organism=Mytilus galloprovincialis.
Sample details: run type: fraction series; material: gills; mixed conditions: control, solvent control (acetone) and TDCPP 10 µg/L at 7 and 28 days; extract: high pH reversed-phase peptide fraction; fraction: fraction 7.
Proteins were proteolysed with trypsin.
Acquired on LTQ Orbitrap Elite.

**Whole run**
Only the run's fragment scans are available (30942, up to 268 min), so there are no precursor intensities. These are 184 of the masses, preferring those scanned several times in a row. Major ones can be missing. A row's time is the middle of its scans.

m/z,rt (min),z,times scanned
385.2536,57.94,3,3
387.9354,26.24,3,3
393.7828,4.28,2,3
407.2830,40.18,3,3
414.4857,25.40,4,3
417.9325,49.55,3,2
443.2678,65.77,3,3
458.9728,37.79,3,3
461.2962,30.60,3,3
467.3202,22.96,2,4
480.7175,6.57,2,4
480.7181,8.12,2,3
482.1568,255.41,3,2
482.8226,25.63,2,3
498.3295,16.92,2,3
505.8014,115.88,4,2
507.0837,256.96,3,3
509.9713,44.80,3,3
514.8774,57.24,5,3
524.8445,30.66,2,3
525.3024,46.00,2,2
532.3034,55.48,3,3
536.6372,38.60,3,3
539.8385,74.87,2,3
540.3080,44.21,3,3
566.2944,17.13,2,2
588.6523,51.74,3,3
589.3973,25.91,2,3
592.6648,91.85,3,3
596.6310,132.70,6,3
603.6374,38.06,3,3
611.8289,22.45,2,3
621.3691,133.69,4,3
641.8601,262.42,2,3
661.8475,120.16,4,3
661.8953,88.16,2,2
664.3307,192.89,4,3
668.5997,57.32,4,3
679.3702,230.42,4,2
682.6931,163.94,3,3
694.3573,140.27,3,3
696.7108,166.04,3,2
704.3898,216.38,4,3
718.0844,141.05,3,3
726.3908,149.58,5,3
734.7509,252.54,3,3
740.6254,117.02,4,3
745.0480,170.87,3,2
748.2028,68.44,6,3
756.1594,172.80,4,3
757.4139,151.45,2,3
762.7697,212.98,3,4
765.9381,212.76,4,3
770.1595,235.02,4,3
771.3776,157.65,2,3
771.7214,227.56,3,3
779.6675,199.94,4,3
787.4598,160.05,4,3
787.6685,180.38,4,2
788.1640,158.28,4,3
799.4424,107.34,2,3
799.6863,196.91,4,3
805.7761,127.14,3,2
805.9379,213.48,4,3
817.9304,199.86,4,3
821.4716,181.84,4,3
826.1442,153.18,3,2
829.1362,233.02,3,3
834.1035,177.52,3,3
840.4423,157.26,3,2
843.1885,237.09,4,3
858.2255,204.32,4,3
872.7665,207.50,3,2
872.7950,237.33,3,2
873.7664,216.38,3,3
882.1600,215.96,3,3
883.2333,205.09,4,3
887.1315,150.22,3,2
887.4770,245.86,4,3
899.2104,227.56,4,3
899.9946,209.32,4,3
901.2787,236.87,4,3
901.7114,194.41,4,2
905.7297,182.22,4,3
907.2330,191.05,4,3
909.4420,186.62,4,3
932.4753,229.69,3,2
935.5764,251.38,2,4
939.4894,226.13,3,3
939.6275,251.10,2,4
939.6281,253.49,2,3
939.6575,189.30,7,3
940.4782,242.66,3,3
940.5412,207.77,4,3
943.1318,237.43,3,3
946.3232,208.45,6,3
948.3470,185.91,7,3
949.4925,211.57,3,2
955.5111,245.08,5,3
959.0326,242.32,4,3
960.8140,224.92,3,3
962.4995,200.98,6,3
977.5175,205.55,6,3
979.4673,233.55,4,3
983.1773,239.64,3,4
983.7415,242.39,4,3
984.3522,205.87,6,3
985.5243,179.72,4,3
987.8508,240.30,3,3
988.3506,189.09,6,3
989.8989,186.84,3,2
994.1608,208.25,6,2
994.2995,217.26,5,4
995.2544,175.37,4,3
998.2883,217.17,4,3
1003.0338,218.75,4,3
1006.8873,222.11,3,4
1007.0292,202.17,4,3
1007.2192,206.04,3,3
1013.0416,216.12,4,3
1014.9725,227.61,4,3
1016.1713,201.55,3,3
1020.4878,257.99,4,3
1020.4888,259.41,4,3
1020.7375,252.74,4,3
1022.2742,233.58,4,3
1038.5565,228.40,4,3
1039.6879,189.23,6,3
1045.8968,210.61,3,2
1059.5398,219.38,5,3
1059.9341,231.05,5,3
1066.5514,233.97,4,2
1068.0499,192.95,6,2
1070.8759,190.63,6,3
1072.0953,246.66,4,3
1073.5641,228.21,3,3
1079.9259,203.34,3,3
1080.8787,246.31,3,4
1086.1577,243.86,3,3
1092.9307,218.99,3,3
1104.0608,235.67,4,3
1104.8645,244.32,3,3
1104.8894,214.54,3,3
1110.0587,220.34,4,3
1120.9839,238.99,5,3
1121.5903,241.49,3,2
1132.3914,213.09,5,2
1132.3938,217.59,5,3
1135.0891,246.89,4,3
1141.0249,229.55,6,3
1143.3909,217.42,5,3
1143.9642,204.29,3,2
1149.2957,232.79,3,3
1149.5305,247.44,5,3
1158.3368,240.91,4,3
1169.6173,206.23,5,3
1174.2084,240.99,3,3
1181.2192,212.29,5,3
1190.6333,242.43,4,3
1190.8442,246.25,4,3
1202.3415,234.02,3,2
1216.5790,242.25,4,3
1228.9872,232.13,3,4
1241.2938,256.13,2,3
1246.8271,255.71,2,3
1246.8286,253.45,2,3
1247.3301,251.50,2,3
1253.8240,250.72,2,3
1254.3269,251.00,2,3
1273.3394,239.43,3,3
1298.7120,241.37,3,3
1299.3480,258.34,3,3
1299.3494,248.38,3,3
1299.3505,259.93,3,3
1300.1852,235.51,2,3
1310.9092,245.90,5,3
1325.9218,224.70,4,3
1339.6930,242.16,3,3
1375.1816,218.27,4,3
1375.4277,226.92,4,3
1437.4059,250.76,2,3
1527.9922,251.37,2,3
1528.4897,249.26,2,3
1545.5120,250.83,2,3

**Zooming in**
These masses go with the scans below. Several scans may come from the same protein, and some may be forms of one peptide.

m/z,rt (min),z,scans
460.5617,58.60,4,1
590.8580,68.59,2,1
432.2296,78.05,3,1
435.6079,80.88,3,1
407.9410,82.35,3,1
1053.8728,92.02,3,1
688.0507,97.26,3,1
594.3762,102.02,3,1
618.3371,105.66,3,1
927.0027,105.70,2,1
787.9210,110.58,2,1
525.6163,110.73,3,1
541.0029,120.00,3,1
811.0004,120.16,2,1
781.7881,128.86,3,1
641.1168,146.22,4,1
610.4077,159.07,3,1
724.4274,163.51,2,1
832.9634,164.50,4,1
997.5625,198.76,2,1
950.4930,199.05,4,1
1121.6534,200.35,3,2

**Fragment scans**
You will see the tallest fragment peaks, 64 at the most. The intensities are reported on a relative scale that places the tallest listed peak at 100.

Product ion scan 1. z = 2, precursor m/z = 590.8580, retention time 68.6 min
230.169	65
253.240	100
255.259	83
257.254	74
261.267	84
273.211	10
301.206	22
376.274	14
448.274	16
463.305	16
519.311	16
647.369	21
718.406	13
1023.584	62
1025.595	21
Plausible peptides:
1. [+229.1629]-AFAQASK[+229.1629] (confidence 99%)
From: CD109 antigen (MGAL_10B063223, A0A8B6BTN2)
Annotated peaks:
230.169	65 whole tag
253.240	100 none
255.259	83 none
257.254	74 none
261.267	84 none
273.211	10 a1
301.206	22 b1
376.274	14 y1
448.274	16 b2
463.305	16 y2
519.311	16 b3
647.369	21 b4
718.406	13 b5
1023.584	62 none
1025.595	21 none

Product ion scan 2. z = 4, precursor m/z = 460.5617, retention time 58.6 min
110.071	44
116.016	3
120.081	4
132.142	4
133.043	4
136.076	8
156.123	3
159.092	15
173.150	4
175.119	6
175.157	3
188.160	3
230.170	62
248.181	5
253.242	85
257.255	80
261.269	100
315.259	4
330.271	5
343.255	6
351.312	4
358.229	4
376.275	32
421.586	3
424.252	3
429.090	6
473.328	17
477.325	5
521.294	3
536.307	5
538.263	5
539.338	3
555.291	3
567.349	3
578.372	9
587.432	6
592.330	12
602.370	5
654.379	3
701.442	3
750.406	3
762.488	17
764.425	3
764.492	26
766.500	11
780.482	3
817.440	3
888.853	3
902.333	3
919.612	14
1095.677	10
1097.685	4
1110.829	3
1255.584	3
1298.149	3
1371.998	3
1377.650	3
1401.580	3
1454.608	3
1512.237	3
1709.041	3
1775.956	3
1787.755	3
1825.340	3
Plausible peptides:
1. [+229.1629]-K[+229.1629]PPK[+229.1629]VEPK[+229.1629] (confidence 90%)
From: Annexin (MGAL_10B048093, A0A8B6F861)
Annotated peaks:
110.071	44 none
116.016	3 none
120.081	4 none
132.142	4 none
133.043	4 none
136.076	8 none
156.123	3 none
159.092	15 none
173.150	4 none
175.119	6 none
175.157	3 none
188.160	3 none
230.170	62 whole tag
248.181	5 none
253.242	85 none
257.255	80 none
261.269	100 none
315.259	4 none
330.271	5 none
343.255	6 none
351.312	4 none
358.229	4 none
376.275	32 y1
421.586	3 none
424.252	3 none
429.090	6 none
473.328	17 y2
477.325	5 none
521.294	3 none
536.307	5 none
538.263	5 none
539.338	3 none
555.291	3 none
567.349	3 none
578.372	9 y6²⁺
587.432	6 b1
592.330	12 none
602.370	5 y3
654.379	3 none
701.442	3 y4
750.406	3 none
762.488	17 none
764.425	3 none
764.492	26 none
766.500	11 none
780.482	3 none
817.440	3 none
888.853	3 none
902.333	3 none
919.612	14 none
1095.677	10 none
1097.685	4 none
1110.829	3 none
1255.584	3 none
1298.149	3 none
1371.998	3 none
1377.650	3 none
1401.580	3 none
1454.608	3 none
1512.237	3 none
1709.041	3 none
1775.956	3 none
1787.755	3 none
1825.340	3 none

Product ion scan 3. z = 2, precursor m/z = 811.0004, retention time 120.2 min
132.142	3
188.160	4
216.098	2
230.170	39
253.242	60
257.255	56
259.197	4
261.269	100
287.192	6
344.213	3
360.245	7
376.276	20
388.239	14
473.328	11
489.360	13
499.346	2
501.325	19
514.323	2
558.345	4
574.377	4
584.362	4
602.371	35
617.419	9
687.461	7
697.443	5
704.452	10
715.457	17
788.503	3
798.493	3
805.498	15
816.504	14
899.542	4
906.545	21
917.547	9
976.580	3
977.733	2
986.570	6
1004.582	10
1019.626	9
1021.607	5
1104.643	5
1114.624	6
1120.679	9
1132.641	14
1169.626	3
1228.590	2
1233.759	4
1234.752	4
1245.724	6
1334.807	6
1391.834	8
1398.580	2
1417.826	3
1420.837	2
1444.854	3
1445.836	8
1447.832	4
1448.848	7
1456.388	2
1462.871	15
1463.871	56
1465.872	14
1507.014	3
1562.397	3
Plausible peptides:
1. [+229.1629]-GTLTLTTSQLK[+229.1629] (confidence 99%)
From: Uncharacterized protein (MGAL_10B009204, A0A8B6ENC1)
Annotated peaks:
132.142	3 none
188.160	4 none
216.098	2 internal SQ
230.170	39 whole tag
253.242	60 none
257.255	56 none
259.197	4 a1
261.269	100 none
287.192	6 b1
344.213	3 none
360.245	7 a2
376.276	20 y1
388.239	14 b2
473.328	11 a3
489.360	13 y2
499.346	2 none
501.325	19 b3
514.323	2 none
558.345	4 none
574.377	4 a4
584.362	4 b4-H2O
602.371	35 b4
617.419	9 y3
687.461	7 a5
697.443	5 b5-H2O
704.452	10 y4
715.457	17 b5
788.503	3 a6
798.493	3 b6-H2O
805.498	15 y5
816.504	14 b6
899.542	4 b7-H2O
906.545	21 y6
917.547	9 b7
976.580	3 none
977.733	2 none
986.570	6 b8-H2O
1004.582	10 b8
1019.626	9 y7
1021.607	5 none
1104.643	5 a9
1114.624	6 b9-H2O
1120.679	9 y8
1132.641	14 b9
1169.626	3 none
1228.590	2 none
1233.759	4 y9
1234.752	4 y9 isotope
1245.724	6 b10
1334.807	6 y10
1391.834	8 none
1398.580	2 none
1417.826	3 none
1420.837	2 none
1444.854	3 none
1445.836	8 none
1447.832	4 none
1448.848	7 none
1456.388	2 none
1462.871	15 none
1463.871	56 none
1465.872	14 none
1507.014	3 none
1562.397	3 none

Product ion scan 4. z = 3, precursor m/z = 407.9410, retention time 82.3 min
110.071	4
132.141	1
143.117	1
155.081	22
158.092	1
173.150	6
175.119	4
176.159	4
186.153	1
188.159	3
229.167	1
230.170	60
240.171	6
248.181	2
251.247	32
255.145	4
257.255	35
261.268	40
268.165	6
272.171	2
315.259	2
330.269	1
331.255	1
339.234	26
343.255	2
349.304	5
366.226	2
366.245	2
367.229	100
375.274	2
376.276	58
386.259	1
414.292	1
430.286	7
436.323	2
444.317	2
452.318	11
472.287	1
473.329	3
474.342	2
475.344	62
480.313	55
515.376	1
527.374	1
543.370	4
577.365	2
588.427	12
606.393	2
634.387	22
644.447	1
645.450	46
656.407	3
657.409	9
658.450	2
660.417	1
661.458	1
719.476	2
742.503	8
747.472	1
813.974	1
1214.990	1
Plausible peptides:
1. [+229.1629]-HIPGIVK[+229.1629] (confidence 99%)
From: Annexin (MGAL_10B048093, A0A8B6F861)
Annotated peaks:
110.071	4 immonium H
132.141	1 none
143.117	1 none
155.081	22 internal PG
158.092	1 none
173.150	6 none
175.119	4 none
176.159	4 none
186.153	1 none
188.159	3 none
229.167	1 none
230.170	60 whole tag
240.171	6 none
248.181	2 none
251.247	32 none
255.145	4 none
257.255	35 none
261.268	40 none
268.165	6 internal IPG
272.171	2 none
315.259	2 none
330.269	1 none
331.255	1 none
339.234	26 a1
343.255	2 none
349.304	5 none
366.226	2 none
366.245	2 none
367.229	100 b1
375.274	2 none
376.276	58 y1
386.259	1 none
414.292	1 none
430.286	7 none
436.323	2 none
444.317	2 none
452.318	11 a2
472.287	1 none
473.329	3 none
474.342	2 none
475.344	62 y2
480.313	55 b2
515.376	1 none
527.374	1 none
543.370	4 none
577.365	2 b3
588.427	12 y3
606.393	2 a4
634.387	22 b4
644.447	1 none
645.450	46 y4
656.407	3 none
657.409	9 none
658.450	2 none
660.417	1 none
661.458	1 none
719.476	2 a5
742.503	8 y5
747.472	1 b5
813.974	1 none
1214.990	1 none

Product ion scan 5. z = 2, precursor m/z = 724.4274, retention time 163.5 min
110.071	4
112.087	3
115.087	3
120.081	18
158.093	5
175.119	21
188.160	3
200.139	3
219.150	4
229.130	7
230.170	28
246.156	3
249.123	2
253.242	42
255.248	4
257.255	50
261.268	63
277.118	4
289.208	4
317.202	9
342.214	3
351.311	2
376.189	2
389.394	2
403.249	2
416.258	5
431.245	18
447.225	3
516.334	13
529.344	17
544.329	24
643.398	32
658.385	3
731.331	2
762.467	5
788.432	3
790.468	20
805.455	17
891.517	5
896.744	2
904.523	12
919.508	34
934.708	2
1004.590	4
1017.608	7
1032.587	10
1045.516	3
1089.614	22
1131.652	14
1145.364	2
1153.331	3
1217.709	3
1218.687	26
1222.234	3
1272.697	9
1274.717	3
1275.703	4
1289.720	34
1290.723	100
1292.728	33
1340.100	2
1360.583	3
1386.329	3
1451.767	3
Plausible peptides:
1. [+229.1629]-SNLVFELGLAR (confidence 99%)
From: Uncharacterized protein (MGAL_10B009204, A0A8B6ENC1)
Annotated peaks:
110.071	4 none
112.087	3 immonium R-NH3
115.087	3 none
120.081	18 immonium F
158.093	5 y1-NH3
175.119	21 y1
188.160	3 none
200.139	3 none
219.150	4 none
229.130	7 y2-NH3
230.170	28 whole tag
246.156	3 y2
249.123	2 internal FE-CO
253.242	42 none
255.248	4 none
257.255	50 none
261.268	63 none
277.118	4 internal FE
289.208	4 a1
317.202	9 b1
342.214	3 y3-NH3
351.311	2 none
376.189	2 internal VFE
389.394	2 none
403.249	2 a2
416.258	5 y4
431.245	18 b2
447.225	3 internal FELG
516.334	13 a3
529.344	17 y5
544.329	24 b3
643.398	32 b4
658.385	3 y6
731.331	2 none
762.467	5 a5
788.432	3 y7-NH3
790.468	20 b5
805.455	17 y7
891.517	5 a6
896.744	2 none
904.523	12 y8
919.508	34 b6
934.708	2 none
1004.590	4 a7
1017.608	7 y9
1032.587	10 b7
1045.516	3 none
1089.614	22 b8
1131.652	14 y10
1145.364	2 none
1153.331	3 none
1217.709	3 none
1218.687	26 none
1222.234	3 none
1272.697	9 none
1274.717	3 none
1275.703	4 none
1289.720	34 none
1290.723	100 none
1292.728	33 none
1340.100	2 none
1360.583	3 none
1386.329	3 none
1451.767	3 none

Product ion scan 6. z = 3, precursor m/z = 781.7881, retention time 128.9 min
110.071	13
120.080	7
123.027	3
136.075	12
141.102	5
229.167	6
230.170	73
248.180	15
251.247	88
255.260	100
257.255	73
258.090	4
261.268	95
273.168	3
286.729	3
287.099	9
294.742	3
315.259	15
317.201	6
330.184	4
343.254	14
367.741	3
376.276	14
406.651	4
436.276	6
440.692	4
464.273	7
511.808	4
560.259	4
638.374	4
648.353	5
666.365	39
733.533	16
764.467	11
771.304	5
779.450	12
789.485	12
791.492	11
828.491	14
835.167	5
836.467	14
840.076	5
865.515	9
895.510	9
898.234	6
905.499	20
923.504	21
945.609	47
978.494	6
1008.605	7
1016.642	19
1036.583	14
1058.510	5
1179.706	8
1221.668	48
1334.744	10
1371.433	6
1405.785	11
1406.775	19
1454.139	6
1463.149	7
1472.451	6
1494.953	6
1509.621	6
Plausible peptides:
1. [+229.1629]-SFTTIGSLQYAPDK[+229.1629]K[+229.1629] (confidence 99%)
From: VWFD domain-containing protein (MGAL_10B092382A, A0A8B6HNF8)
Annotated peaks:
110.071	13 none
120.080	7 immonium F
123.027	3 none
136.075	12 immonium Y
141.102	5 none
229.167	6 none
230.170	73 whole tag
248.180	15 none
251.247	88 none
255.260	100 none
257.255	73 none
258.090	4 none
261.268	95 none
273.168	3 none
286.729	3 none
287.099	9 none
294.742	3 none
315.259	15 none
317.201	6 b1
330.184	4 none
343.254	14 none
367.741	3 none
376.276	14 y1
406.651	4 none
436.276	6 a2
440.692	4 none
464.273	7 b2
511.808	4 none
560.259	4 none
638.374	4 a4
648.353	5 b4-H2O
666.365	39 b4
733.533	16 y2
764.467	11 none
771.304	5 none
779.450	12 b5
789.485	12 none
791.492	11 none
828.491	14 none
835.167	5 none
836.467	14 b6
840.076	5 none
865.515	9 none
895.510	9 a7
898.234	6 none
905.499	20 b7-H2O
923.504	21 b7
945.609	47 y4
978.494	6 none
1008.605	7 none
1016.642	19 y5
1036.583	14 b8
1058.510	5 none
1179.706	8 y6
1221.668	48 none
1334.744	10 none
1371.433	6 none
1405.785	11 none
1406.775	19 none
1454.139	6 none
1463.149	7 none
1472.451	6 none
1494.953	6 none
1509.621	6 none

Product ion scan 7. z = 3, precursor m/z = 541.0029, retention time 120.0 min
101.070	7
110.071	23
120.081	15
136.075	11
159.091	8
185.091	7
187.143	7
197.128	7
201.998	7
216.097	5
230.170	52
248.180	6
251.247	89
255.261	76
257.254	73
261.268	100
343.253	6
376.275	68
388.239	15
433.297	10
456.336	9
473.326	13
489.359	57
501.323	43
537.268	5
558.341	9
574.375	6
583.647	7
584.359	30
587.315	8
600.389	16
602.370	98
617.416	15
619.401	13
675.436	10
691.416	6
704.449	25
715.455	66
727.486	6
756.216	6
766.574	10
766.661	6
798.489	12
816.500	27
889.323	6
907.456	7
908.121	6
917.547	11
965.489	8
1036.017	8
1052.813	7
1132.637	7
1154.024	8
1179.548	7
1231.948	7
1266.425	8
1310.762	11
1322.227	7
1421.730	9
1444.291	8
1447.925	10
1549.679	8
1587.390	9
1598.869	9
The same neutral mass as scan 3, at another charge and at about the same time. The peaks in common include scan 3's b5, b6, b7, b9, y1, y2, y3 and y4.
Plausible peptides:
1. [+229.1629]-GTLTLTTSQLK[+229.1629] (confidence 99%)
From: Uncharacterized protein (MGAL_10B009204, A0A8B6ENC1)
Annotated peaks:
101.070	7 immonium Q
110.071	23 none
120.081	15 none
136.075	11 none
159.091	8 none
185.091	7 none
187.143	7 none
197.128	7 none
201.998	7 none
216.097	5 internal SQ
230.170	52 whole tag
248.180	6 none
251.247	89 none
255.261	76 none
257.254	73 none
261.268	100 none
343.253	6 none
376.275	68 y1
388.239	15 b2
433.297	10 none
456.336	9 none
473.326	13 a3
489.359	57 y2
501.323	43 b3
537.268	5 none
558.341	9 none
574.375	6 a4
583.647	7 none
584.359	30 b4-H2O
587.315	8 none
600.389	16 y3-NH3
602.370	98 b4
617.416	15 y3
619.401	13 none
675.436	10 none
691.416	6 none
704.449	25 y4
715.455	66 b5
727.486	6 none
756.216	6 none
766.574	10 none
766.661	6 none
798.489	12 b6-H2O
816.500	27 b6
889.323	6 none
907.456	7 none
908.121	6 none
917.547	11 b7
965.489	8 none
1036.017	8 none
1052.813	7 none
1132.637	7 b9
1154.024	8 none
1179.548	7 none
1231.948	7 none
1266.425	8 none
1310.762	11 none
1322.227	7 none
1421.730	9 none
1444.291	8 none
1447.925	10 none
1549.679	8 none
1587.390	9 none
1598.869	9 none

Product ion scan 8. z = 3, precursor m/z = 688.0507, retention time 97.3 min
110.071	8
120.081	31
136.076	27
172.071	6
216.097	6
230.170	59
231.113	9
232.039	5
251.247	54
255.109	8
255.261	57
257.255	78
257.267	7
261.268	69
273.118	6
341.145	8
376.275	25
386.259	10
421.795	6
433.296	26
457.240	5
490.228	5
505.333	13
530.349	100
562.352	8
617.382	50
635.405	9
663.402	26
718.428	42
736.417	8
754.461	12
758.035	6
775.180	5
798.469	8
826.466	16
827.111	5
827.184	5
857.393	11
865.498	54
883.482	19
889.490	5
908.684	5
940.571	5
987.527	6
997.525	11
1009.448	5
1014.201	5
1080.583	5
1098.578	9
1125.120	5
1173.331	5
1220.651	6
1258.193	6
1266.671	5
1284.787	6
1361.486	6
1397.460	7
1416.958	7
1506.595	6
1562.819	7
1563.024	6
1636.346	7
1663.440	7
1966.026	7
Plausible peptides:
1. FK[+229.1629]GTYGNTVFTSPGK[+229.1629] (confidence 99%)
From: Uncharacterized protein (MGAL_10B009204, A0A8B6ENC1)
Annotated peaks:
110.071	8 none
120.081	31 immonium F
136.076	27 immonium Y
172.071	6 internal GN
216.097	6 internal NT
230.170	59 whole tag
231.113	9 none
232.039	5 none
251.247	54 none
255.109	8 internal GNT-H2O
255.261	57 none
257.255	78 none
257.267	7 none
261.268	69 none
273.118	6 internal GNT
341.145	8 none
376.275	25 y1
386.259	10 none
421.795	6 none
433.296	26 y2
457.240	5 none
490.228	5 none
505.333	13 b2
530.349	100 y3
562.352	8 b3
617.382	50 y4
635.405	9 a4
663.402	26 b4
718.428	42 y5
736.417	8 none
754.461	12 none
758.035	6 none
775.180	5 none
798.469	8 a5
826.466	16 b5
827.111	5 none
827.184	5 none
857.393	11 none
865.498	54 y6
883.482	19 b6
889.490	5 none
908.684	5 none
940.571	5 none
987.527	6 none
997.525	11 b7
1009.448	5 none
1014.201	5 none
1080.583	5 none
1098.578	9 b8
1125.120	5 none
1173.331	5 none
1220.651	6 none
1258.193	6 none
1266.671	5 none
1284.787	6 none
1361.486	6 none
1397.460	7 none
1416.958	7 none
1506.595	6 none
1562.819	7 none
1563.024	6 none
1636.346	7 none
1663.440	7 none
1966.026	7 none

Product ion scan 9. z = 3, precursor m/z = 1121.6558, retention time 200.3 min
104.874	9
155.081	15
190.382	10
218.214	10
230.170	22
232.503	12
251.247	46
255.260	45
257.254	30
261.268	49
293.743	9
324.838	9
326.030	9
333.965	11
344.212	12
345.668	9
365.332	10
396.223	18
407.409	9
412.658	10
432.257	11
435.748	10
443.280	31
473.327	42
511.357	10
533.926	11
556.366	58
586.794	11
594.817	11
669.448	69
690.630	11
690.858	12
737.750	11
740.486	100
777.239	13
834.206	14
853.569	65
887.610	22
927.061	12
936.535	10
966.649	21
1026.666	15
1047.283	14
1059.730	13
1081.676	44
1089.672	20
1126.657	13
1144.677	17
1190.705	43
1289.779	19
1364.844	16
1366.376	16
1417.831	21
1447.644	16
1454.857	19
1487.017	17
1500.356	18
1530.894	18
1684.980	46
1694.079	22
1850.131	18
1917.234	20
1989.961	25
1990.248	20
Plausible peptides:
1. [+229.1629]-NVLIAILDTGVDPGAPGLQVTSDGK[+229.1629]PK[+229.1629] (confidence 99%)
From: Tripeptidyl-peptidase 2 (MGAL_10B047648, A0A8B6H8W7)
Annotated peaks:
104.874	9 none
155.081	15 internal PG
190.382	10 none
218.214	10 none
230.170	22 whole tag
232.503	12 none
251.247	46 none
255.260	45 none
257.254	30 none
261.268	49 none
293.743	9 none
324.838	9 none
326.030	9 none
333.965	11 none
344.212	12 b1
345.668	9 none
365.332	10 none
396.223	18 internal PGLQ
407.409	9 none
412.658	10 none
432.257	11 none
435.748	10 none
443.280	31 b2
473.327	42 y2
511.357	10 none
533.926	11 none
556.366	58 b3
586.794	11 none
594.817	11 none
669.448	69 b4
690.630	11 none
690.858	12 none
737.750	11 none
740.486	100 b5
777.239	13 none
834.206	14 none
853.569	65 b6
887.610	22 y4
927.061	12 none
936.535	10 y24³⁺
966.649	21 b7
1026.666	15 none
1047.283	14 none
1059.730	13 none
1081.676	44 b8
1089.672	20 y6
1126.657	13 none
1144.677	17 none
1190.705	43 y7
1289.779	19 y8
1364.844	16 none
1366.376	16 none
1417.831	21 y9
1447.644	16 none
1454.857	19 none
1487.017	17 none
1500.356	18 none
1530.894	18 none
1684.980	46 y12
1694.079	22 none
1850.131	18 none
1917.234	20 none
1989.961	25 none
1990.248	20 none

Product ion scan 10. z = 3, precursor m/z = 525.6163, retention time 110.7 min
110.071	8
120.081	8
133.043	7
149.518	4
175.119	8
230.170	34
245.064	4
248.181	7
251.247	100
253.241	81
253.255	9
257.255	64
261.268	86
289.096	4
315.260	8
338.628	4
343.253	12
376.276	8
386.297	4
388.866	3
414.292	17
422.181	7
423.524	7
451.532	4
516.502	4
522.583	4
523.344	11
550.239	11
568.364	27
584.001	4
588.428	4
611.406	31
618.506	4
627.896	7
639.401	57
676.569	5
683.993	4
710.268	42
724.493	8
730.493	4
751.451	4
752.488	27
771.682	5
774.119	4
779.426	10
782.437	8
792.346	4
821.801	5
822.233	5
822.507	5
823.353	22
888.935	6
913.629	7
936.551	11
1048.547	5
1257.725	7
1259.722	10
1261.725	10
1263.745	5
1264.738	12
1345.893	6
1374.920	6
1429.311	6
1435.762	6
Plausible peptides:
1. [+229.1629]-LAPGAIIC[+57.0215]QSC[+57.0215]R (confidence 99%)
From: Uncharacterized protein (MGAL_10B009204, A0A8B6ENC1)
Annotated peaks:
110.071	8 none
120.081	8 none
133.043	7 immonium C(cam)
149.518	4 none
175.119	8 y1
230.170	34 whole tag
245.064	4 none
248.181	7 none
251.247	100 none
253.241	81 none
253.255	9 none
257.255	64 none
261.268	86 none
289.096	4 none
315.260	8 a1
338.628	4 none
343.253	12 b1
376.276	8 none
386.297	4 a2
388.866	3 none
414.292	17 b2
422.181	7 y3
423.524	7 none
451.532	4 none
516.502	4 none
522.583	4 none
523.344	11 none
550.239	11 y4
568.364	27 b4
584.001	4 none
588.428	4 none
611.406	31 a5
618.506	4 none
627.896	7 none
639.401	57 b5
676.569	5 none
683.993	4 none
710.268	42 y5
724.493	8 a6
730.493	4 none
751.451	4 none
752.488	27 b6
771.682	5 none
774.119	4 none
779.426	10 none
782.437	8 none
792.346	4 none
821.801	5 none
822.233	5 none
822.507	5 none
823.353	22 y6
888.935	6 none
913.629	7 none
936.551	11 none
1048.547	5 none
1257.725	7 none
1259.722	10 none
1261.725	10 none
1263.745	5 none
1264.738	12 none
1345.893	6 none
1374.920	6 none
1429.311	6 none
1435.762	6 none

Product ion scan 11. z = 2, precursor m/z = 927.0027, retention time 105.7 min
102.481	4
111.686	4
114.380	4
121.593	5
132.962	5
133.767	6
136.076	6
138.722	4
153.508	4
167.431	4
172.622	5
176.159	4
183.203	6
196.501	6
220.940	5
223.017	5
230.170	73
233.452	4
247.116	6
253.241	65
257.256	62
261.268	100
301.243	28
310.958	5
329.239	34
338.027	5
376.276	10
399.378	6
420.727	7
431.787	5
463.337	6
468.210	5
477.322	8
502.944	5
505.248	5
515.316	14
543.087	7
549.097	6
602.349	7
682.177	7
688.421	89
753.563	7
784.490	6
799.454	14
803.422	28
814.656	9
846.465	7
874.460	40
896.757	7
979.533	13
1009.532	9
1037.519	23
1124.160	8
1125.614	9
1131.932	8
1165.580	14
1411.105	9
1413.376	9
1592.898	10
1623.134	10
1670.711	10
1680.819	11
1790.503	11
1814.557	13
Plausible peptides:
1. [+229.1629]-VWSSNAYQPNTK[+229.1629] (confidence 99%)
From: Uncharacterized protein (MGAL_10B009204, A0A8B6ENC1)
Annotated peaks:
102.481	4 none
111.686	4 none
114.380	4 none
121.593	5 none
132.962	5 none
133.767	6 none
136.076	6 immonium Y
138.722	4 none
153.508	4 none
167.431	4 none
172.622	5 none
176.159	4 none
183.203	6 none
196.501	6 none
220.940	5 none
223.017	5 none
230.170	73 whole tag
233.452	4 none
247.116	6 none
253.241	65 none
257.256	62 none
261.268	100 none
301.243	28 a1
310.958	5 none
329.239	34 b1
338.027	5 none
376.276	10 y1
399.378	6 none
420.727	7 none
431.787	5 none
463.337	6 none
468.210	5 none
477.322	8 y2
502.944	5 none
505.248	5 none
515.316	14 b2
543.087	7 none
549.097	6 none
602.349	7 b3
682.177	7 none
688.421	89 y4
753.563	7 none
784.490	6 none
799.454	14 y5-NH3
803.422	28 b5
814.656	9 none
846.465	7 a6
874.460	40 b6
896.757	7 none
979.533	13 y6
1009.532	9 a7
1037.519	23 b7
1124.160	8 none
1125.614	9 none
1131.932	8 none
1165.580	14 b8
1411.105	9 none
1413.376	9 none
1592.898	10 none
1623.134	10 none
1670.711	10 none
1680.819	11 none
1790.503	11 none
1814.557	13 none

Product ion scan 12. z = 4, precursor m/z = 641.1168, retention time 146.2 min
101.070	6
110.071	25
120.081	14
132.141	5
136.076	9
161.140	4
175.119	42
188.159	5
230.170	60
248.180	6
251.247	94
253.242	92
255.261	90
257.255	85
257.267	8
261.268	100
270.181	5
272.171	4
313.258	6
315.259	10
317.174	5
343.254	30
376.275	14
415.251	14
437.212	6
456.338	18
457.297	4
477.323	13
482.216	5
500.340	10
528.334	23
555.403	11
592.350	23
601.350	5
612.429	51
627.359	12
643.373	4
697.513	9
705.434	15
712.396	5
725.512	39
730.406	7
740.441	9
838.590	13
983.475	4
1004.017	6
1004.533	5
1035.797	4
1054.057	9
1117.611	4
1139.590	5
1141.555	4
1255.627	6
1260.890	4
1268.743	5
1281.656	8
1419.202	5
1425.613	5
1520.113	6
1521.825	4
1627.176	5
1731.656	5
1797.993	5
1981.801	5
Plausible peptides:
1. [+229.1629]-LLVGLLQANRDESK[+229.1629]EFDR (confidence 99%)
From: Annexin (MGAL_10B048093, A0A8B6F861)
Annotated peaks:
101.070	6 immonium Q
110.071	25 none
120.081	14 immonium F
132.141	5 none
136.076	9 none
161.140	4 none
175.119	42 y1
188.159	5 none
230.170	60 whole tag
248.180	6 none
251.247	94 none
253.242	92 none
255.261	90 none
257.255	85 none
257.267	8 none
261.268	100 none
270.181	5 internal LVG
272.171	4 none
313.258	6 none
315.259	10 a1
317.174	5 none
343.254	30 b1
376.275	14 none
415.251	14 none
437.212	6 y3
456.338	18 b2
457.297	4 none
477.323	13 none
482.216	5 none
500.340	10 none
528.334	23 none
555.403	11 b3
592.350	23 none
601.350	5 none
612.429	51 b4
627.359	12 none
643.373	4 none
697.513	9 a5
705.434	15 none
712.396	5 none
725.512	39 b5
730.406	7 none
740.441	9 none
838.590	13 b6
983.475	4 none
1004.017	6 y15²⁺
1004.533	5 none
1035.797	4 none
1054.057	9 none
1117.611	4 none
1139.590	5 y7
1141.555	4 none
1255.627	6 none
1260.890	4 none
1268.743	5 none
1281.656	8 none
1419.202	5 none
1425.613	5 none
1520.113	6 none
1521.825	4 none
1627.176	5 none
1731.656	5 none
1797.993	5 none
1981.801	5 none

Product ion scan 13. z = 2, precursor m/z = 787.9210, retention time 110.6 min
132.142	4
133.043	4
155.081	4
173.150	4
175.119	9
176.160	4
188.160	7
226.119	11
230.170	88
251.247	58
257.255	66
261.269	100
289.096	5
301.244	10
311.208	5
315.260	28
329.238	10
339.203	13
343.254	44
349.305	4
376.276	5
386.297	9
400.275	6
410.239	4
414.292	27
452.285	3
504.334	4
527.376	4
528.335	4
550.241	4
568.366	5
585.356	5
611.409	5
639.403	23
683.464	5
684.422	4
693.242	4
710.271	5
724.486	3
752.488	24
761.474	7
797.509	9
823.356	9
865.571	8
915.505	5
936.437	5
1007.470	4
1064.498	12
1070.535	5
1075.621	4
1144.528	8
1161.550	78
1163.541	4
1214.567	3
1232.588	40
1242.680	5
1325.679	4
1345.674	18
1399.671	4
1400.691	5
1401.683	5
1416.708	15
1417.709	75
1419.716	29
Same neutral mass as scan 10, in a different charge state and at about the same time. The peaks in common include that scan's b2, b4, b5, b6, y1, y4, y5 and y6.
Plausible peptides:
1. [+229.1629]-LAPGAIIC[+57.0215]QSC[+57.0215]R (confidence 99%)
From: Uncharacterized protein (MGAL_10B009204, A0A8B6ENC1)
Annotated peaks:
132.142	4 none
133.043	4 immonium C(cam)
155.081	4 none
173.150	4 none
175.119	9 y1
176.160	4 none
188.160	7 none
226.119	11 internal APG
230.170	88 whole tag
251.247	58 none
257.255	66 none
261.269	100 none
289.096	5 none
301.244	10 none
311.208	5 none
315.260	28 a1
329.238	10 none
339.203	13 internal PGAI
343.254	44 b1
349.305	4 none
376.276	5 none
386.297	9 a2
400.275	6 none
410.239	4 none
414.292	27 b2
452.285	3 internal PGAII
504.334	4 none
527.376	4 none
528.335	4 none
550.241	4 y4
568.366	5 b4
585.356	5 none
611.409	5 a5
639.403	23 b5
683.464	5 none
684.422	4 none
693.242	4 y5-NH3
710.271	5 y5
724.486	3 none
752.488	24 b6
761.474	7 none
797.509	9 none
823.356	9 y6
865.571	8 b7
915.505	5 none
936.437	5 y7
1007.470	4 y8
1064.498	12 y9
1070.535	5 none
1075.621	4 none
1144.528	8 y10-NH3
1161.550	78 y10
1163.541	4 none
1214.567	3 y11-H2O
1232.588	40 y11
1242.680	5 none
1325.679	4 none
1345.674	18 none
1399.671	4 none
1400.691	5 none
1401.683	5 none
1416.708	15 none
1417.709	75 none
1419.716	29 none

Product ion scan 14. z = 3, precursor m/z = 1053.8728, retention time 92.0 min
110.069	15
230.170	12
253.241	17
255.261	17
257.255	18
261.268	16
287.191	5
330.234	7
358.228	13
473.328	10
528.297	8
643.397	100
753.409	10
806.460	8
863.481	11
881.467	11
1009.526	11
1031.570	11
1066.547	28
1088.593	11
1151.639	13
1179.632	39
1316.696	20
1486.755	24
Plausible peptides: unassigned

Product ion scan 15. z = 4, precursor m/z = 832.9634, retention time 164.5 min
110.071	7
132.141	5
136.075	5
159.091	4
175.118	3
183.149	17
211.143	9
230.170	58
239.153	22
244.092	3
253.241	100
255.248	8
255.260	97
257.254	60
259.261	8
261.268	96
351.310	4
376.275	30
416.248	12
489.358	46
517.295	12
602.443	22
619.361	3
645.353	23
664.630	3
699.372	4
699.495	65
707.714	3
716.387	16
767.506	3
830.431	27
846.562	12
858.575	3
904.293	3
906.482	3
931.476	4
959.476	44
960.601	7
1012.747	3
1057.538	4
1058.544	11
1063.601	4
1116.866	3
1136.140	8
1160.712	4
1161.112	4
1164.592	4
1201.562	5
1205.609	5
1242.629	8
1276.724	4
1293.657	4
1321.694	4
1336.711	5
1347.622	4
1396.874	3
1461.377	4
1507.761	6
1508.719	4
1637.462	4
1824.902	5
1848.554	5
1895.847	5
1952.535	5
Plausible peptides:
1. [+229.1629]-WTQANEVFYGK[+229.1629]DRDTVNFPILK[+229.1629] (confidence 99%)
From: ATP synthase subunit b (MGAL_10B016461, A0A8B6GFA2)
Annotated peaks:
110.071	7 none
132.141	5 none
136.075	5 immonium Y
159.091	4 immonium W
175.118	3 none
183.149	17 none
211.143	9 none
230.170	58 whole tag
239.153	22 none
244.092	3 none
253.241	100 none
255.248	8 none
255.260	97 none
257.254	60 none
259.261	8 none
261.268	96 none
351.310	4 none
376.275	30 y1
416.248	12 b1
489.358	46 y2
517.295	12 b2
602.443	22 y3
619.361	3 none
645.353	23 b3
664.630	3 none
699.372	4 none
699.495	65 y4
707.714	3 none
716.387	16 b4
767.506	3 none
830.431	27 b5
846.562	12 y5
858.575	3 none
904.293	3 none
906.482	3 none
931.476	4 a6
959.476	44 b6
960.601	7 y6
1012.747	3 none
1057.538	4 none
1058.544	11 b7
1063.601	4 none
1116.866	3 none
1136.140	8 y15²⁺
1160.712	4 y8
1161.112	4 none
1164.592	4 none
1201.562	5 none
1205.609	5 b8
1242.629	8 none
1276.724	4 none
1293.657	4 none
1321.694	4 none
1336.711	5 none
1347.622	4 none
1396.874	3 none
1461.377	4 none
1507.761	6 none
1508.719	4 none
1637.462	4 none
1824.902	5 none
1848.554	5 none
1895.847	5 none
1952.535	5 none

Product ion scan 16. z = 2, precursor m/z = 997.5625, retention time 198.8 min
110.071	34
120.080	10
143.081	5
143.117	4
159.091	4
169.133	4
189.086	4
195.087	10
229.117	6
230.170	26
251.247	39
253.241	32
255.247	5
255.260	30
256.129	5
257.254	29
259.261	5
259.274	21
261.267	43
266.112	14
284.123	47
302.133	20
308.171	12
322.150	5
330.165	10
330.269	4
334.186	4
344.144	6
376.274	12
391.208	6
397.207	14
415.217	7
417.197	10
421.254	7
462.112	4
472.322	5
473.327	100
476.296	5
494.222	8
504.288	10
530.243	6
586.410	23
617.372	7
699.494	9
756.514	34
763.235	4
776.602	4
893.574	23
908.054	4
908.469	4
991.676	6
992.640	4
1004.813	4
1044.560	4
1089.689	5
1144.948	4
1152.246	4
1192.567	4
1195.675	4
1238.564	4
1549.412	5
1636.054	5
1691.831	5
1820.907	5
Plausible peptides:
1. [+42.0106]-ASTIDIDFPVHGLLPK[+229.1629] (confidence 99%)
From: Tripeptidyl-peptidase 2 (MGAL_10B047648, A0A8B6H8W7)
Annotated peaks:
110.071	34 immonium H
120.080	10 immonium F
143.081	5 none
143.117	4 none
159.091	4 none
169.133	4 none
189.086	4 internal ST
195.087	10 internal HG
229.117	6 internal ID
230.170	26 whole tag
251.247	39 none
253.241	32 none
255.247	5 none
255.260	30 none
256.129	5 none
257.254	29 none
259.261	5 none
259.274	21 none
261.267	43 none
266.112	14 none
284.123	47 b3-H2O
302.133	20 b3
308.171	12 internal HGL
322.150	5 none
330.165	10 internal TID
330.269	4 none
334.186	4 internal PVH
344.144	6 internal DID
376.274	12 y1
391.208	6 internal PVHG
397.207	14 b4-H2O
415.217	7 b4
417.197	10 internal STID
421.254	7 internal HGLL
462.112	4 none
472.322	5 none
473.327	100 y2
476.296	5 none
494.222	8 none
504.288	10 internal PVHGL
530.243	6 b5
586.410	23 y3
617.372	7 internal PVHGLL
699.494	9 y4
756.514	34 y5
763.235	4 none
776.602	4 none
893.574	23 y6
908.054	4 none
908.469	4 none
991.676	6 none
992.640	4 y7
1004.813	4 none
1044.560	4 none
1089.689	5 y8
1144.948	4 none
1152.246	4 none
1192.567	4 none
1195.675	4 none
1238.564	4 none
1549.412	5 none
1636.054	5 none
1691.831	5 none
1820.907	5 none

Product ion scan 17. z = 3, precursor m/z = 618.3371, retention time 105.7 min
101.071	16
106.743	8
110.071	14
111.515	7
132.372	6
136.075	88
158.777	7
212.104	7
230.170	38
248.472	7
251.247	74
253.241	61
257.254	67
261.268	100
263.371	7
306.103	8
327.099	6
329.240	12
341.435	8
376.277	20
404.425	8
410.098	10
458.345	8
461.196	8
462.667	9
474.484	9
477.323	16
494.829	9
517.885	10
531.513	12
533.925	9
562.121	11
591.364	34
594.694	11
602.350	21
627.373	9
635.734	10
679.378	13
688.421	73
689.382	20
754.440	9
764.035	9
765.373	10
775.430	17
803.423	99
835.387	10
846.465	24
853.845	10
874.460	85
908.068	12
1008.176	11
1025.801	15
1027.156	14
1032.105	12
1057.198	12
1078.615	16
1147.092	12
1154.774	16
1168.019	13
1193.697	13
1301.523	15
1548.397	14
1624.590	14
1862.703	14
Same neutral mass as scan 11, in a different charge state and at about the same time. Recurring here: scan 11's b1, b3, b5, b6, y1, y2 and y4.
Plausible peptides:
1. [+229.1629]-VWSSNAYQPNTK[+229.1629] (confidence 99%)
From: Uncharacterized protein (MGAL_10B009204, A0A8B6ENC1)
Annotated peaks:
101.071	16 immonium Q
106.743	8 none
110.071	14 none
111.515	7 none
132.372	6 none
136.075	88 immonium Y
158.777	7 none
212.104	7 none
230.170	38 whole tag
248.472	7 none
251.247	74 none
253.241	61 none
257.254	67 none
261.268	100 none
263.371	7 none
306.103	8 none
327.099	6 none
329.240	12 b1
341.435	8 none
376.277	20 y1
404.425	8 none
410.098	10 none
458.345	8 none
461.196	8 none
462.667	9 none
474.484	9 none
477.323	16 y2
494.829	9 none
517.885	10 none
531.513	12 none
533.925	9 none
562.121	11 none
591.364	34 y3
594.694	11 none
602.350	21 b3
627.373	9 none
635.734	10 none
679.378	13 none
688.421	73 y4
689.382	20 b4
754.440	9 none
764.035	9 none
765.373	10 none
775.430	17 a5
803.423	99 b5
835.387	10 none
846.465	24 a6
853.845	10 none
874.460	85 b6
908.068	12 none
1008.176	11 none
1025.801	15 none
1027.156	14 none
1032.105	12 none
1057.198	12 none
1078.615	16 none
1147.092	12 none
1154.774	16 none
1168.019	13 none
1193.697	13 none
1301.523	15 none
1548.397	14 none
1624.590	14 none
1862.703	14 none

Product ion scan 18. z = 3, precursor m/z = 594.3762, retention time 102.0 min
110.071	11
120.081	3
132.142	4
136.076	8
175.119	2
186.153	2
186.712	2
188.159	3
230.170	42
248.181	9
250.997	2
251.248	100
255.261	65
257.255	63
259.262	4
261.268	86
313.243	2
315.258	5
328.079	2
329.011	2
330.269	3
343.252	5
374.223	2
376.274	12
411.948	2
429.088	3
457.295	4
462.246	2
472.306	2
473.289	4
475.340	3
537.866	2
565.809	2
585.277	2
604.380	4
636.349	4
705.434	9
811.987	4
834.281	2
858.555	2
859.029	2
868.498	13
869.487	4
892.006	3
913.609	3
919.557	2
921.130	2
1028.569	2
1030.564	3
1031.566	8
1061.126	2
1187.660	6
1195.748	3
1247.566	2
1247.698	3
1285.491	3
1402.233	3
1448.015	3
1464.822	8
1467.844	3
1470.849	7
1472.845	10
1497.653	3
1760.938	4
Plausible peptides:
1. [+229.1629]-LNK[+229.1629]VYTEVK[+229.1629] (confidence 90%)
From: ATP synthase subunit b (MGAL_10B016461, A0A8B6GFA2)
Annotated peaks:
110.071	11 none
120.081	3 none
132.142	4 none
136.076	8 immonium Y
175.119	2 none
186.153	2 none
186.712	2 none
188.159	3 none
230.170	42 whole tag
248.181	9 none
250.997	2 none
251.248	100 none
255.261	65 none
257.255	63 none
259.262	4 none
261.268	86 none
313.243	2 none
315.258	5 a1
328.079	2 none
329.011	2 none
330.269	3 none
343.252	5 b1
374.223	2 none
376.274	12 y1
411.948	2 none
429.088	3 none
457.295	4 b2
462.246	2 none
472.306	2 none
473.289	4 none
475.340	3 y2
537.866	2 none
565.809	2 none
585.277	2 none
604.380	4 y3
636.349	4 none
705.434	9 y4
811.987	4 none
834.281	2 none
858.555	2 none
859.029	2 none
868.498	13 y5
869.487	4 none
892.006	3 none
913.609	3 b4
919.557	2 none
921.130	2 none
1028.569	2 none
1030.564	3 none
1031.566	8 none
1061.126	2 none
1187.660	6 none
1195.748	3 none
1247.566	2 none
1247.698	3 none
1285.491	3 none
1402.233	3 none
1448.015	3 none
1464.822	8 none
1467.844	3 none
1470.849	7 none
1472.845	10 none
1497.653	3 none
1760.938	4 none

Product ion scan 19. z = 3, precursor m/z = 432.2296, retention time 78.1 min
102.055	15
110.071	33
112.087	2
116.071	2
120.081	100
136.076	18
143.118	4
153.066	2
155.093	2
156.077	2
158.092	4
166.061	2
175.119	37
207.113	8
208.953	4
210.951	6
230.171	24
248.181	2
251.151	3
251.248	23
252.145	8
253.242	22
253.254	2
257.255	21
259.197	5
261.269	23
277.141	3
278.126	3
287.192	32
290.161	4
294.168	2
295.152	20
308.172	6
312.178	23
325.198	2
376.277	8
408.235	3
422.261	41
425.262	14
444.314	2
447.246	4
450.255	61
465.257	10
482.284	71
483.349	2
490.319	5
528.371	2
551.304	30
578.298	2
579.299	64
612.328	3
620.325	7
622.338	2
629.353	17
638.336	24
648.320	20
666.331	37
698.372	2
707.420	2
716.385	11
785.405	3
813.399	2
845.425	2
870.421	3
Plausible peptides:
1. [+229.1629]-GYESFGLHR (confidence 99%)
From: 1,4-alpha-glucan branching enzyme (MGAL_10B043786, A0A8B6GUQ8)
Annotated peaks:
102.055	15 immonium E
110.071	33 immonium H
112.087	2 immonium R-NH3
116.071	2 none
120.081	100 immonium F
136.076	18 immonium Y
143.118	4 none
153.066	2 none
155.093	2 none
156.077	2 none
158.092	4 y1-NH3
166.061	2 none
175.119	37 y1
207.113	8 none
208.953	4 none
210.951	6 none
230.171	24 whole tag
248.181	2 none
251.151	3 internal LH
251.248	23 none
252.145	8 none
253.242	22 none
253.254	2 none
257.255	21 none
259.197	5 a1
261.269	23 none
277.141	3 none
278.126	3 none
287.192	32 b1
290.161	4 none
294.168	2 y2-H2O
295.152	20 y2-NH3
308.172	6 internal GLH
312.178	23 y2
325.198	2 none
376.277	8 none
408.235	3 y3-NH3
422.261	41 a2
425.262	14 y3
444.314	2 none
447.246	4 none
450.255	61 b2
465.257	10 y4-NH3
482.284	71 y4
483.349	2 none
490.319	5 none
528.371	2 none
551.304	30 a3
578.298	2 none
579.299	64 b3
612.328	3 y5-NH3
620.325	7 none
622.338	2 none
629.353	17 y5
638.336	24 a4
648.320	20 b4-H2O
666.331	37 b4
698.372	2 y6-H2O
707.420	2 none
716.385	11 y6
785.405	3 a5
813.399	2 b5
845.425	2 y7
870.421	3 b6

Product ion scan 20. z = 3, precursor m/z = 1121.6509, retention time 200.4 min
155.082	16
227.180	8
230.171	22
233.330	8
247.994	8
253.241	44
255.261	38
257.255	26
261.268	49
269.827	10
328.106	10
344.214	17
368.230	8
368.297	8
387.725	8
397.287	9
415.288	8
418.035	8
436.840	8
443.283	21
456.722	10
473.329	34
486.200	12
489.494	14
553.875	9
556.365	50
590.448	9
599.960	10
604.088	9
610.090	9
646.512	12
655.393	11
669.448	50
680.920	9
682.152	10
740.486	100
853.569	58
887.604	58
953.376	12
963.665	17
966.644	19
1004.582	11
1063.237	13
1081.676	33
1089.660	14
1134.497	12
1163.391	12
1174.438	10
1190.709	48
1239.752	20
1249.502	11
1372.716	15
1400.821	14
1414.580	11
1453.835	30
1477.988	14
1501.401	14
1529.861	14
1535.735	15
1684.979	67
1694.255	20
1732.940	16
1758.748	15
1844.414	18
Same precursor as scan 9 and at about the same time. The peaks in common include scan 9's b6, b7, b8, y2, y4, y6, y7 and y12.
Plausible peptides:
1. [+229.1629]-NVLIAILDTGVDPGAPGLQVTSDGK[+229.1629]PK[+229.1629] (confidence 99%)
From: Tripeptidyl-peptidase 2 (MGAL_10B047648, A0A8B6H8W7)
Annotated peaks:
155.082	16 internal PG
227.180	8 none
230.171	22 whole tag
233.330	8 none
247.994	8 none
253.241	44 none
255.261	38 none
257.255	26 none
261.268	49 none
269.827	10 none
328.106	10 none
344.214	17 b1
368.230	8 none
368.297	8 none
387.725	8 none
397.287	9 none
415.288	8 a2
418.035	8 none
436.840	8 none
443.283	21 b2
456.722	10 none
473.329	34 y2
486.200	12 none
489.494	14 none
553.875	9 none
556.365	50 b3
590.448	9 none
599.960	10 none
604.088	9 none
610.090	9 none
646.512	12 none
655.393	11 none
669.448	50 b4
680.920	9 none
682.152	10 none
740.486	100 b5
853.569	58 b6
887.604	58 y4
953.376	12 none
963.665	17 none
966.644	19 b7
1004.582	11 none
1063.237	13 none
1081.676	33 b8
1089.660	14 y6
1134.497	12 none
1163.391	12 none
1174.438	10 none
1190.709	48 y7
1239.752	20 b10
1249.502	11 none
1372.716	15 none
1400.821	14 y9-NH3
1414.580	11 none
1453.835	30 b12
1477.988	14 none
1501.401	14 none
1529.861	14 none
1535.735	15 none
1684.979	67 y12
1694.255	20 none
1732.940	16 none
1758.748	15 none
1844.414	18 none

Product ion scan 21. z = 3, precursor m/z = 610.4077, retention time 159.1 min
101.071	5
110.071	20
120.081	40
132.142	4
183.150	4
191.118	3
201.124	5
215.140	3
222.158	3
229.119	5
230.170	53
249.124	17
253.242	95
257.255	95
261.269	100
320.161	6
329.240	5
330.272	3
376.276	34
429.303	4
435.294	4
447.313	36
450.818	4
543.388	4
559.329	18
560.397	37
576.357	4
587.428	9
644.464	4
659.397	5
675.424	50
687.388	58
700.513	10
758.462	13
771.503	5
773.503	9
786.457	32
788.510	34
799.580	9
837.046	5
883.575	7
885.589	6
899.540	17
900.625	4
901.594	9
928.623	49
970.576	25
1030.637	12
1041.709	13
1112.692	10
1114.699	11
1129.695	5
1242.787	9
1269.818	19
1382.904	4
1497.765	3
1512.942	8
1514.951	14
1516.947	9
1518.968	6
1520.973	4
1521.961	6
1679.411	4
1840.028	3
Plausible peptides:
1. [+229.1629]-K[+229.1629]LVEIIDLAK[+229.1629] (confidence 99%)
From: Tripeptidyl-peptidase 2 (MGAL_10B047648, A0A8B6H8W7)
Annotated peaks:
101.071	5 none
110.071	20 none
120.081	40 none
132.142	4 none
183.150	4 none
191.118	3 none
201.124	5 none
215.140	3 none
222.158	3 none
229.119	5 none
230.170	53 whole tag
249.124	17 none
253.242	95 none
257.255	95 none
261.269	100 none
320.161	6 none
329.240	5 none
330.272	3 none
376.276	34 y1
429.303	4 y2-H2O
435.294	4 none
447.313	36 y2
450.818	4 none
543.388	4 none
559.329	18 none
560.397	37 y3
576.357	4 none
587.428	9 b1
644.464	4 none
659.397	5 none
675.424	50 y4
687.388	58 none
700.513	10 b2
758.462	13 none
771.503	5 none
773.503	9 none
786.457	32 none
788.510	34 y5
799.580	9 b3
837.046	5 none
883.575	7 y6-H2O
885.589	6 none
899.540	17 none
900.625	4 a4
901.594	9 y6
928.623	49 b4
970.576	25 none
1030.637	12 y7
1041.709	13 b5
1112.692	10 none
1114.699	11 none
1129.695	5 y8
1242.787	9 y9
1269.818	19 b7
1382.904	4 b8
1497.765	3 none
1512.942	8 none
1514.951	14 none
1516.947	9 none
1518.968	6 none
1520.973	4 none
1521.961	6 none
1679.411	4 none
1840.028	3 none

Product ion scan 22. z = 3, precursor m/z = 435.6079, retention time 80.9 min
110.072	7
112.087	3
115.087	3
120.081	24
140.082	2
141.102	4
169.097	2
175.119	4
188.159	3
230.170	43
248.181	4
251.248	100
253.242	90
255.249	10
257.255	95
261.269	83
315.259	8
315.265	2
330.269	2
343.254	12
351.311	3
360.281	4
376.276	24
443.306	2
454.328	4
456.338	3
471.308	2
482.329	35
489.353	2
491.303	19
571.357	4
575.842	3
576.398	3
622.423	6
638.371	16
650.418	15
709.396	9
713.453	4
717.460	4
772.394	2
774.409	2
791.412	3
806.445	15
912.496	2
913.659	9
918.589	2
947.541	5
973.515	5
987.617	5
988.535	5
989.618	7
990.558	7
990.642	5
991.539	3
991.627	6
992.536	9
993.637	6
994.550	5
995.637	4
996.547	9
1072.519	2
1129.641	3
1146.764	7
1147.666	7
Plausible peptides:
1. [+229.1629]-LRPAFDK[+229.1629] (confidence 99%)
From: Acetyl-CoA C-acetyltransferase (MGAL_10B085894, A0A8B6F6X0)
Annotated peaks:
110.072	7 none
112.087	3 immonium R-NH3
115.087	3 none
120.081	24 immonium F
140.082	2 none
141.102	4 none
169.097	2 none
175.119	4 none
188.159	3 none
230.170	43 whole tag
248.181	4 none
251.248	100 none
253.242	90 none
255.249	10 none
257.255	95 none
261.269	83 none
315.259	8 a1
315.265	2 none
330.269	2 none
343.254	12 b1
351.311	3 none
360.281	4 none
376.276	24 y1
443.306	2 none
454.328	4 none
456.338	3 none
471.308	2 none
482.329	35 b2-NH3
489.353	2 none
491.303	19 y2
571.357	4 none
575.842	3 none
576.398	3 none
622.423	6 none
638.371	16 y3
650.418	15 b4-NH3
709.396	9 none
713.453	4 none
717.460	4 none
772.394	2 none
774.409	2 none
791.412	3 none
806.445	15 none
912.496	2 none
913.659	9 none
918.589	2 none
947.541	5 none
973.515	5 none
987.617	5 none
988.535	5 none
989.618	7 none
990.558	7 none
990.642	5 none
991.539	3 none
991.627	6 none
992.536	9 none
993.637	6 none
994.550	5 none
995.637	4 none
996.547	9 none
1072.519	2 none
1129.641	3 none
1146.764	7 none
1147.666	7 none

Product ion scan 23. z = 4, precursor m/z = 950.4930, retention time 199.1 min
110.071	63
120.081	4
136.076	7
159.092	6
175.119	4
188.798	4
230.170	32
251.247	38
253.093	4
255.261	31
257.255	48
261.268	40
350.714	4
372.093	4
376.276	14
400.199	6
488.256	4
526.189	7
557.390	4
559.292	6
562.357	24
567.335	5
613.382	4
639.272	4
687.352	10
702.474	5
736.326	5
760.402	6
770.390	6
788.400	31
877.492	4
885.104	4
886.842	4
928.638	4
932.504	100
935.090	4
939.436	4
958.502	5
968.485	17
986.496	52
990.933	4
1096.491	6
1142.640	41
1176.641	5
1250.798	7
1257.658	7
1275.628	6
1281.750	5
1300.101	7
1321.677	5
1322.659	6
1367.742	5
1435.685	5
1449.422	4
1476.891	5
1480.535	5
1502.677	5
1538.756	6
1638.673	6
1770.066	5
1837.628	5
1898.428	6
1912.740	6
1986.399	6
Plausible peptides:
1. [+229.1629]-EEAAGTPTHVVNWVNAILGSEHDPIPGTDWK[+229.1629] (confidence 90%)
From: Transgelin-like protein-6 (A0A0K0YB42)
Annotated peaks:
110.071	63 immonium H
120.081	4 none
136.076	7 none
159.092	6 immonium W
175.119	4 none
188.798	4 none
230.170	32 whole tag
251.247	38 none
253.093	4 internal HD
255.261	31 none
257.255	48 none
261.268	40 none
350.714	4 none
372.093	4 none
376.276	14 y1
400.199	6 internal VNW
488.256	4 b2
526.189	7 none
557.390	4 none
559.292	6 b3
562.357	24 y2
567.335	5 none
613.382	4 none
639.272	4 none
687.352	10 b5
702.474	5 none
736.326	5 none
760.402	6 a6
770.390	6 b6-H2O
788.400	31 b6
877.492	4 none
885.104	4 none
886.842	4 none
928.638	4 none
932.504	100 y6
935.090	4 none
939.436	4 none
958.502	5 a8
968.485	17 b8-H2O
986.496	52 b8
990.933	4 none
1096.491	6 none
1142.640	41 y8
1176.641	5 none
1250.798	7 none
1257.658	7 y9
1275.628	6 none
1281.750	5 none
1300.101	7 none
1321.677	5 none
1322.659	6 none
1367.742	5 none
1435.685	5 none
1449.422	4 none
1476.891	5 none
1480.535	5 none
1502.677	5 none
1538.756	6 none
1638.673	6 none
1770.066	5 none
1837.628	5 none
1898.428	6 none
1912.740	6 none
1986.399	6 none

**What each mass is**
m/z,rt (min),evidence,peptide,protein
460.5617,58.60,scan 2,[+229.1629]-K[+229.1629]PPK[+229.1629]VEPK[+229.1629],Annexin (A0A8B6F861)
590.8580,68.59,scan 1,[+229.1629]-AFAQASK[+229.1629],CD109 antigen (A0A8B6BTN2)
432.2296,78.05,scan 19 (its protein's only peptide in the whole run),[+229.1629]-GYESFGLHR,"1,4-alpha-glucan branching enzyme (A0A8B6GUQ8) (rests on one peptide)"
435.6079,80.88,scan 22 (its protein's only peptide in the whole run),[+229.1629]-LRPAFDK[+229.1629],Acetyl-CoA C-acetyltransferase (A0A8B6F6X0) (rests on one peptide)
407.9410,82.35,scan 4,[+229.1629]-HIPGIVK[+229.1629],Annexin (A0A8B6F861)
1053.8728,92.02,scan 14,no label,-
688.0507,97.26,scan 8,FK[+229.1629]GTYGNTVFTSPGK[+229.1629],Uncharacterized protein (A0A8B6ENC1)
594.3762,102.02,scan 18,[+229.1629]-LNK[+229.1629]VYTEVK[+229.1629],ATP synthase subunit b (A0A8B6GFA2)
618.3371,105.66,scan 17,[+229.1629]-VWSSNAYQPNTK[+229.1629],Uncharacterized protein (A0A8B6ENC1)
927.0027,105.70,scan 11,[+229.1629]-VWSSNAYQPNTK[+229.1629],Uncharacterized protein (A0A8B6ENC1)
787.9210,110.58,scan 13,[+229.1629]-LAPGAIIC[+57.0215]QSC[+57.0215]R,Uncharacterized protein (A0A8B6ENC1)
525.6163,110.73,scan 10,[+229.1629]-LAPGAIIC[+57.0215]QSC[+57.0215]R,Uncharacterized protein (A0A8B6ENC1)
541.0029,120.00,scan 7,[+229.1629]-GTLTLTTSQLK[+229.1629],Uncharacterized protein (A0A8B6ENC1)
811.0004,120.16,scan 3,[+229.1629]-GTLTLTTSQLK[+229.1629],Uncharacterized protein (A0A8B6ENC1)
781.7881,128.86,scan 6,[+229.1629]-SFTTIGSLQYAPDK[+229.1629]K[+229.1629],VWFD domain-containing protein (A0A8B6HNF8)
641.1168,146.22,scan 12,[+229.1629]-LLVGLLQANRDESK[+229.1629]EFDR,Annexin (A0A8B6F861)
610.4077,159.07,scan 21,[+229.1629]-K[+229.1629]LVEIIDLAK[+229.1629],Tripeptidyl-peptidase 2 (A0A8B6H8W7)
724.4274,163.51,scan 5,[+229.1629]-SNLVFELGLAR,Uncharacterized protein (A0A8B6ENC1)
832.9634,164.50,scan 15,[+229.1629]-WTQANEVFYGK[+229.1629]DRDTVNFPILK[+229.1629],ATP synthase subunit b (A0A8B6GFA2)
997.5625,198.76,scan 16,[+42.0106]-ASTIDIDFPVHGLLPK[+229.1629],Tripeptidyl-peptidase 2 (A0A8B6H8W7)
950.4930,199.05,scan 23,[+229.1629]-EEAAGTPTHVVNWVNAILGSEHDPIPGTDWK[+229.1629],Transgelin-like protein-6 (A0A0K0YB42)
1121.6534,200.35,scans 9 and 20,[+229.1629]-NVLIAILDTGVDPGAPGLQVTSDGK[+229.1629]PK[+229.1629],Tripeptidyl-peptidase 2 (A0A8B6H8W7)

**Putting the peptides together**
- Scans 2, 4 and 12: 3 peptides of Annexin (MGAL_10B048093, A0A8B6F861). These scans cover residues 18-24, 384-391 and 927-944 of its 1108 residues.
- Scans 3, 5, 7, 8, 10, 11, 13 and 17: 5 peptides of Uncharacterized protein (MGAL_10B009204, A0A8B6ENC1). These scans cover residues 8-18, 96-107, 369-380, 532-546 and 564-574 of its 691 residues.
- Scans 9, 16, 20 and 21: 3 peptides of Tripeptidyl-peptidase 2 (MGAL_10B047648, A0A8B6H8W7). These scans cover residues 2-17, 36-62 and 1093-1102 of its 1266 residues.
- Scans 15 and 18: 2 peptides of ATP synthase subunit b (MGAL_10B016461, A0A8B6GFA2). These scans cover residues 58-79 and 220-228 of its 288 residues.